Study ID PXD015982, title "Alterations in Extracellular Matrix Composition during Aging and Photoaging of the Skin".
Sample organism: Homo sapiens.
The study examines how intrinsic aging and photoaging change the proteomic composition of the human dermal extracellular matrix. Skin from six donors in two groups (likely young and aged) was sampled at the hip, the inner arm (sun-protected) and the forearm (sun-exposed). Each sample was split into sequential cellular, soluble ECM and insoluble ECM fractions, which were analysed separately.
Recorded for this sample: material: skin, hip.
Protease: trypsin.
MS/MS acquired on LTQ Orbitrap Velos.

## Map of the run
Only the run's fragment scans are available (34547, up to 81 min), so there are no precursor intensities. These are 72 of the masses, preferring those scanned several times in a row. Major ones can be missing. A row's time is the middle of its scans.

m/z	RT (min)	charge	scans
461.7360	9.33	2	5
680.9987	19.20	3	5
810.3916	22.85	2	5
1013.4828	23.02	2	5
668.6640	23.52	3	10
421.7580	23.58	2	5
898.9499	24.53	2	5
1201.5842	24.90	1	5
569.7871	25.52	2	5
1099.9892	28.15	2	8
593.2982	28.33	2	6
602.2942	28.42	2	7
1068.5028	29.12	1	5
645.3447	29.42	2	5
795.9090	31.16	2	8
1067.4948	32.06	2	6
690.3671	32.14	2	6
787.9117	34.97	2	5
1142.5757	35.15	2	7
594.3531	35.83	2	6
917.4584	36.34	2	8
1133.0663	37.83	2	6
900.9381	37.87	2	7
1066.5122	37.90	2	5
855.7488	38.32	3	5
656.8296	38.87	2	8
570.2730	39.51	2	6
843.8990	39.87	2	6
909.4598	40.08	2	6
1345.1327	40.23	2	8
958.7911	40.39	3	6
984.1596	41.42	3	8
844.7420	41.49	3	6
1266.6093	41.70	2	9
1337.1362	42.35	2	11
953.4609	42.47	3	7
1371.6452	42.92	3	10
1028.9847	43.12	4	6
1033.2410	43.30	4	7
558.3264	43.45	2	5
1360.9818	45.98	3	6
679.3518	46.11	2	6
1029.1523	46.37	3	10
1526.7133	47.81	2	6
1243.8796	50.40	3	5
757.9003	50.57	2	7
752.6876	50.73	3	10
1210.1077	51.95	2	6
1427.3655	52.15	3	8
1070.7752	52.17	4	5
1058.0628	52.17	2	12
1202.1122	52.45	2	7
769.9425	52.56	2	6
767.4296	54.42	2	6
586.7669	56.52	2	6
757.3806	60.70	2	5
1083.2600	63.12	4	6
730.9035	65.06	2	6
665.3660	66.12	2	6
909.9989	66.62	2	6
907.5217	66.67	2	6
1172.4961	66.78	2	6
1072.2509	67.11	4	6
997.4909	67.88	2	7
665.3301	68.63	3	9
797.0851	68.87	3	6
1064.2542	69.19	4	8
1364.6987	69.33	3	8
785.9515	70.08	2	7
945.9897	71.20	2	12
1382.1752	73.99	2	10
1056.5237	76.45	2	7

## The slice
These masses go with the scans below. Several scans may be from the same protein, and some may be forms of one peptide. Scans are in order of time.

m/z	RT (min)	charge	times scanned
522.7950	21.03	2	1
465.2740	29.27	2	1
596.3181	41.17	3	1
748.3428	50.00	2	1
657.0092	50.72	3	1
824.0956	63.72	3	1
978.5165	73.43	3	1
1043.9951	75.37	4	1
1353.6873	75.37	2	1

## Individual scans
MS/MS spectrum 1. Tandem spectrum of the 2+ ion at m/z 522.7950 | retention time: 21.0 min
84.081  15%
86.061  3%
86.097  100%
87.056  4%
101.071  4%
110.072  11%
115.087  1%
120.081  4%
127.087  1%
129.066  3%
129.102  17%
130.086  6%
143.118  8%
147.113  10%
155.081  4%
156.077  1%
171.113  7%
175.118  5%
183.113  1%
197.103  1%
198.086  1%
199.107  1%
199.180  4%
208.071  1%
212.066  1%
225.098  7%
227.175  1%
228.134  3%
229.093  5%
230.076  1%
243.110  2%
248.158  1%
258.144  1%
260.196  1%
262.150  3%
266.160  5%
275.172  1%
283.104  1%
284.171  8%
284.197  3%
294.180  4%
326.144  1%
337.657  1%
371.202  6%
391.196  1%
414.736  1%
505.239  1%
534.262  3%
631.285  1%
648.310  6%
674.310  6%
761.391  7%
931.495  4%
Peptide: IGIINYSHK
How sure: 99%
Protein: Collagen alpha-1(XXVIII) chain (COL28A1, Q2UY09)
Fragment ions: 84.081 imm. K-NH3, 86.097 imm. L/I, 87.056 imm. N, 110.072 imm. H, 129.102 y1-H2O+, 130.086 y1-NH3+, 143.118 a2+, 147.113 y1+, 171.113 b2+, 197.103 int(SH-CO), 199.180 int(II-CO), 225.098 int(SH), 227.175 int(II), 228.134 int(IN), 266.160 y2-H2O+, 284.171 y2+, 284.197 b3+, 371.202 y3+, 391.196 int(INY), 534.262 y4+, 631.285 y5-NH3+, 648.310 y5+, 761.391 y6+, 931.495 y8+

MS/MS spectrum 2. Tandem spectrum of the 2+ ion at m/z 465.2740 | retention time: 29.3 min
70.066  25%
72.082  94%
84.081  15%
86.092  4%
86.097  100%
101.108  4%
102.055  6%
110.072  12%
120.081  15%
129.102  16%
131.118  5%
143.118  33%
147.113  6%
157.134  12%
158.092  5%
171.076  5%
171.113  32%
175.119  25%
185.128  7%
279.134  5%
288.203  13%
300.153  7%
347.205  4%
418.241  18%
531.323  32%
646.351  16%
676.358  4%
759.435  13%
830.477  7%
Peptide: VALDLATAR
How sure: 99%
Protein: Collagen alpha-1(XXVIII) chain (COL28A1, Q2UY09)
Fragment ions: 72.082 imm. V, 86.097 imm. L/I, 143.118 a2+, 157.134 int(AL-CO), 158.092 y1-NH3+, 171.113 b2+, 175.119 y1+, 185.128 int(AL), 300.153 int(ALD), 347.205 y3+, 418.241 y4+, 531.323 y5+, 646.351 y6+, 759.435 y7+, 830.477 y8+

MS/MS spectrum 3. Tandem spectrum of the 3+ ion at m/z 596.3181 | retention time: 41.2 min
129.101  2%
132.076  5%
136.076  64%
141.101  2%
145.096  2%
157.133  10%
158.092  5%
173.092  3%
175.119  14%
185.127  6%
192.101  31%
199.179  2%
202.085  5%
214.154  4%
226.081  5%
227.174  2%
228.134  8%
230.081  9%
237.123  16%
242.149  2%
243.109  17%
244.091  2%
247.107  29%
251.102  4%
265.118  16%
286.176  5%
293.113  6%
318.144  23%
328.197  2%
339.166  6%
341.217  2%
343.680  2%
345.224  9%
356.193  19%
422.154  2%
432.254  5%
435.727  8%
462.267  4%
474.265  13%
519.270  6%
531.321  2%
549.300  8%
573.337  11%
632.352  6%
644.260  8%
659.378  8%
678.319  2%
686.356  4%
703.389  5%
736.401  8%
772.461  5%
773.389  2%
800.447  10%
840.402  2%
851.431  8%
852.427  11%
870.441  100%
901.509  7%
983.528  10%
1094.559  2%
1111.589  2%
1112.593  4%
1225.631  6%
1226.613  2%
Peptide: YTAILNQIPSHSSSIR
How sure: 99%
Protein: Collagen alpha-1(XIV) chain (COL14A1, Q05707)
Fragment ions: 136.076 imm. Y, 145.096 int(TA-CO), 157.133 int(AI-CO), 158.092 y1-NH3+, 173.092 int(TA), 175.119 y1+, 185.127 int(AI), 199.179 int(IL-CO), 214.154 int(QI-CO), 227.174 int(IL), 228.134 int(LN), 237.123 a2+, 242.149 int(QI), 243.109 int(NQ), 247.107 b2-H2O+, 265.118 b2+, 286.176 int(TAI), 318.144 b3-H2O+, 341.217 int(ILN), 343.680 y6++, 356.193 int(LNQ), 435.727 y8++, 462.267 y4+, 549.300 y5+, 686.356 y6+, 773.389 y7+, 852.427 y8-H2O+, 870.441 y8+, 983.528 y9+, 1094.559 y10-NH3+, 1111.589 y10+, 1225.631 y11+
Apparently also in the isolation window: NKDQGTYEDYVEGLR, 3+, precursor 596.28. Ions: 345.224 y3+, 474.265 y4+, 573.337 y5+, 736.401 y6+, 851.431 y7+

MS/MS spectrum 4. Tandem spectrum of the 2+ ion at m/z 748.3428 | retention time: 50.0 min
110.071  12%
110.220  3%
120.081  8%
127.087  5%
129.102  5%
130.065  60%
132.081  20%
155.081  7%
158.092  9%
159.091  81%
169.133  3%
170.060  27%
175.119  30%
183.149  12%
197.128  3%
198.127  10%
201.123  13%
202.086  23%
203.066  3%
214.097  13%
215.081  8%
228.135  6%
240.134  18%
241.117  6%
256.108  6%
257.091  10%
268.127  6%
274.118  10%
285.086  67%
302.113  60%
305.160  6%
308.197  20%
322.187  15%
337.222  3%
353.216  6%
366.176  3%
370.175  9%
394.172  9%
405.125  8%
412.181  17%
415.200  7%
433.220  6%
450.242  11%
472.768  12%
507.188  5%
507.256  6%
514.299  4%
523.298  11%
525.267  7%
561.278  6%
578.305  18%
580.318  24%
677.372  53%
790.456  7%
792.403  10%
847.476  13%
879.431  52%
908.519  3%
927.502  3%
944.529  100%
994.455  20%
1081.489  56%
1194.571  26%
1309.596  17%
Peptide: WDISDSDVQQFR
How sure: 99%
Protein: Collagen alpha-1(XIV) chain (COL14A1, Q05707)
Fragment ions: 120.081 imm. F, 158.092 y1-NH3+, 159.091 imm. W, 175.119 y1+, 201.123 int(IS), 203.066 int(SD), 228.135 int(VQ), 274.118 a2+, 302.113 b2+, 305.160 y2-NH3+, 322.187 y2+, 405.125 int(SDSD), 415.200 b3+, 433.220 y3-NH3+, 450.242 y3+, 561.278 y4-NH3+, 578.305 y4+, 677.372 y5+, 792.403 y6+, 879.431 y7+, 994.455 y8+, 1081.489 y9+, 1194.571 y10+, 1309.596 y11+

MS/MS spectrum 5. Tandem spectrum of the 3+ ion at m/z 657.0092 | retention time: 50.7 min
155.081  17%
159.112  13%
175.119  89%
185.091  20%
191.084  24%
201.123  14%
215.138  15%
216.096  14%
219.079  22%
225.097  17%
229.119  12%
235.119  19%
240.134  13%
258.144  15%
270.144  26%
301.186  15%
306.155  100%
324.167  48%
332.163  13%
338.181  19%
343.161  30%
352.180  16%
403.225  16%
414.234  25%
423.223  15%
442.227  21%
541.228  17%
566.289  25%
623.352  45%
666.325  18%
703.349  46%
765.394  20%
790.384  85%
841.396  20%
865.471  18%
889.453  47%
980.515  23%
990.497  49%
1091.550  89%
Peptide: SVHPSTGVITTVSHYLDR
How sure: 99%
Protein: Desmocollin-3 (DSC3, Q14574)
Fragment ions: 159.112 a2+, 175.119 y1+, 185.091 int(PS), 201.123 int(TV), 215.138 int(IT), 225.097 int(SH), 229.119 int(LD), 235.119 int(HP), 240.134 int(TGV-H2O), 258.144 int(TGV), 306.155 b3-H2O+, 324.167 b3+, 343.161 int(PSTG), 352.180 y5++, 403.225 y3+, 442.227 int(PSTGV), 566.289 y4+, 666.325 b7+, 703.349 y5+, 765.394 b8+, 790.384 y6+, 889.453 y7+, 990.497 y8+, 1091.550 y9+

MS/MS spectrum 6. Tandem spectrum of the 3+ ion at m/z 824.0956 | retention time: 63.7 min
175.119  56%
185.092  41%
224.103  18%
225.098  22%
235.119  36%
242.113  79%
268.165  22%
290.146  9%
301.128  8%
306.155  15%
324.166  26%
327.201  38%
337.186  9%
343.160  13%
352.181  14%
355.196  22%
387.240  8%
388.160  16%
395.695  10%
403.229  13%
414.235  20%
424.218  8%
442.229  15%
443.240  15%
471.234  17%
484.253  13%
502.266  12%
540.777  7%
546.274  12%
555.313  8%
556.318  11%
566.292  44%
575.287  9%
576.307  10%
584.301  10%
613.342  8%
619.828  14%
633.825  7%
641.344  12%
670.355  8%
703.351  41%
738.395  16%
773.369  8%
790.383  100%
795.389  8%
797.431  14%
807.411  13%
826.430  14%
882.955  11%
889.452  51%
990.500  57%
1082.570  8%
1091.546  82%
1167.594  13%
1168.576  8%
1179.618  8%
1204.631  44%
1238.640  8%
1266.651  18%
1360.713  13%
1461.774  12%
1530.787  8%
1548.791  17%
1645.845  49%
Relative to scan 5, the neutral mass is about 501.26 Da heavier. Shared peaks include scan 5's y3+, y4+, y5+, y5++, y6+, y7+, y8+ and y9+. Shifted by that mass: that scan's b8+ to 1266.651 (b13+ here).
Peptide: SPGLFSVHPSTGVITTVSHYLDR
How sure: 99%
Protein: Desmocollin-3 (DSC3, Q14574)
Fragment ions: 175.119 y1+, 185.092 b2+, 224.103 b3-H2O+, 225.098 int(SH), 235.119 int(HP), 242.113 b3+, 268.165 int(PGL), 290.146 y2+, 301.128 int(HY), 306.155 int(SVH-H2O), 324.166 int(SVH), 327.201 a4+, 337.186 b4-H2O+, 343.160 int(PSTG), 352.181 y5++, 355.196 b4+, 388.160 int(SHY), 395.695 y6++, 403.229 y3+, 442.229 int(PSTGV), 471.234 int(FSVH), 484.253 b5-H2O+, 502.266 b5+, 546.274 y9++, 555.313 int(PSTGVI), 566.292 y4+, 575.287 b12-H2O++, 633.825 b13++, 670.355 b7-H2O+, 703.351 y5+, 790.383 y6+, 807.411 b8-H2O+, 882.955 y16-H2O++, 889.452 y7+, 990.500 y8+, 1091.546 y9+, 1204.631 y10+, 1266.651 b13+, 1360.713 y12+, 1461.774 y13+, 1530.787 y14-H2O+, 1548.791 y14+, 1645.845 y15+

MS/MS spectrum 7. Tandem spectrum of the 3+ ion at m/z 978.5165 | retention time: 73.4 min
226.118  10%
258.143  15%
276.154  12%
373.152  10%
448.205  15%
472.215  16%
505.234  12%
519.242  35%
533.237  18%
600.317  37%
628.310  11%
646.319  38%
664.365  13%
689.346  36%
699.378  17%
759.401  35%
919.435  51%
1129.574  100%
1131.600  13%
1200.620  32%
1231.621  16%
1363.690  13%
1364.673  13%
Peptide: VKWDAVPGASGYLILYAPLTEGLAGDEK
How sure: 90%
Protein: Collagen alpha-1(XIV) chain (COL14A1, Q05707)
Fragment ions: 226.118 int(PGA), 258.143 y2-H2O+, 276.154 y2+, 373.152 int(WDA), 448.205 y4+, 519.242 y5+, 533.237 int(PGASGY), 600.317 b5+, 689.346 y7+, 699.378 b6+, 919.435 y9+, 1129.574 y11+, 1200.620 y12+, 1231.621 b12+, 1363.690 y13+

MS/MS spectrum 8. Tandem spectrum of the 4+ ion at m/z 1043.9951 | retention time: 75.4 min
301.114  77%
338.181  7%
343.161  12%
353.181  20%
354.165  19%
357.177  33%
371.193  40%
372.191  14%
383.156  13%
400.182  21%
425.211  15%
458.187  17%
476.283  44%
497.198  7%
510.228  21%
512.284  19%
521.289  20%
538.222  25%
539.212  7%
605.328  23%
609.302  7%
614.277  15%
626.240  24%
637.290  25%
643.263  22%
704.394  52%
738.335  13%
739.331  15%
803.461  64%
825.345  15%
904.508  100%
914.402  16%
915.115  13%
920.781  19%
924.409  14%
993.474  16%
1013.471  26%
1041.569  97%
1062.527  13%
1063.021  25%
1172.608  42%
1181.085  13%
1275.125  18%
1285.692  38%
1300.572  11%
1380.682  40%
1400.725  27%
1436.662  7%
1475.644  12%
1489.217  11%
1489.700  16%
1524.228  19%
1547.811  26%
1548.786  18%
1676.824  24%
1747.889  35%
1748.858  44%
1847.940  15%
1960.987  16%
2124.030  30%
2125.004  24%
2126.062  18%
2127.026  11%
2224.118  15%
Peptide: NADVNELQEIASEPDSTHVYNVAEFDLMHTVVESLTR
How sure: 99%
Protein: Collagen alpha-1(XIV) chain (COL14A1, Q05707)
Fragment ions: 301.114 b3+, 338.181 int(THV), 343.161 int(VNE), 353.181 int(ELQ-H2O), 357.177 int(NEL), 371.193 int(ELQ), 372.191 a4+, 383.156 b4-NH3+, 400.182 b4+, 458.187 int(DVNE), 476.283 y4+, 497.198 b5-NH3+, 512.284 y9-H2O++, 521.289 y9++, 538.222 int(PDSTH), 605.328 y5+, 626.240 b6-NH3+, 637.290 int(PDSTHV), 643.263 b6+, 704.394 y6+, 738.335 b7-H2O+, 739.331 b7-NH3+, 803.461 y7+, 904.508 y8+, 920.781 y24+++, 1041.569 y9+, 1062.527 y18++, 1063.021 y18++ 13C, 1172.608 y10+, 1285.692 y11+, 1380.682 y24++, 1400.725 y12+, 1436.662 y25-NH3++, 1524.228 y27++, 1676.824 y14+, 1747.889 y15+, 1960.987 y17+, 2124.030 y18+

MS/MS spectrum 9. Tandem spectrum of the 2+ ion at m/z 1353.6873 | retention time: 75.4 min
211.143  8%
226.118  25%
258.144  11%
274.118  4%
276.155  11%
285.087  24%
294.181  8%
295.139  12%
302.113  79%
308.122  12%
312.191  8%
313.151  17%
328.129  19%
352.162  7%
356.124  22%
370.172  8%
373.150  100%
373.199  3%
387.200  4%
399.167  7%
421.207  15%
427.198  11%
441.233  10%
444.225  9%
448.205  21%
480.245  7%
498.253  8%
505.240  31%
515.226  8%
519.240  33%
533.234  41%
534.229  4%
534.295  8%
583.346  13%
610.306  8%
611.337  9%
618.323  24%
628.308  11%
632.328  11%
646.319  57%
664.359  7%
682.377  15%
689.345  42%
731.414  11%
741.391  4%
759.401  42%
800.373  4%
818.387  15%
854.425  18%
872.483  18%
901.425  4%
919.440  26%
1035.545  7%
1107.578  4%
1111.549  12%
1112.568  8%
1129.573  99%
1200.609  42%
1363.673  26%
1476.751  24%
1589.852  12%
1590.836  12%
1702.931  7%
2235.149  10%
Compared with scan 7, the neutral mass is about 227.17 Da lighter. The peaks in common include scan 7's y2+, y4+, y5+, y7+, y9+, y11+, y12+ and y13+. Moved by the same mass: scan 7's b5+ to 373.150 (b3+ here).
Peptide: WDAVPGASGYLILYAPLTEGLAGDEK
How sure: 99%
Protein: Collagen alpha-1(XIV) chain (COL14A1, Q05707)
Fragment ions: 211.143 int(PL), 226.118 int(PGA), 258.144 y2-H2O+, 274.118 a2+, 276.155 y2+, 294.181 int(PLT-H2O), 302.113 b2+, 308.122 int(SGY), 312.191 int(PLT), 313.151 int(PGAS), 370.172 int(PGASG), 373.150 b3+, 421.207 int(SGYL), 441.233 int(PLTE), 448.205 y4+, 498.253 int(PLTEG), 519.240 y5+, 533.234 int(PGASGY), 611.337 int(PLTEGL), 632.328 y6+, 689.345 y7+, 800.373 y8-H2O+, 818.387 y8+, 901.425 y9-H2O+, 919.440 y9+, 1129.573 y11+, 1200.609 y12+, 1363.673 y13+, 1476.751 y14+, 1589.852 y15+, 1702.931 y16+, 2235.149 y22+

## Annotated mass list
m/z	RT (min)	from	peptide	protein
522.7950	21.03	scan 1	IGIINYSHK	COL28A1
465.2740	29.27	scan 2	VALDLATAR	COL28A1
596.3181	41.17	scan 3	YTAILNQIPSHSSSIR	COL14A1
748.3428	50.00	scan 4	WDISDSDVQQFR	COL14A1
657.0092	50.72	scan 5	SVHPSTGVITTVSHYLDR	DSC3
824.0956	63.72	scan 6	SPGLFSVHPSTGVITTVSHYLDR	DSC3
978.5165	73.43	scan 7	VKWDAVPGASGYLILYAPLTEGLAGDEK	COL14A1
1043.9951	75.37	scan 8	NADVNELQEIASEPDSTHVYNVAEFDLMHTVVESLTR	COL14A1
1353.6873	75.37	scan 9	WDAVPGASGYLILYAPLTEGLAGDEK	COL14A1

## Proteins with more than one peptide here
- Scans 1 and 2: 2 peptides of Collagen alpha-1(XXVIII) chain (COL28A1, Q2UY09). These scans cover residues 828-845 of its 1125 residues.
- Scans 3, 4, 7, 8 and 9: 5 peptides of Collagen alpha-1(XIV) chain (COL14A1, Q05707). These scans cover residues 296-332, 461-488, 755-766 and 1635-1650 of its 1796 residues.
- Scans 5 and 6: 2 peptides of Desmocollin-3 (DSC3, Q14574). These scans cover residues 291-313 of its 896 residues.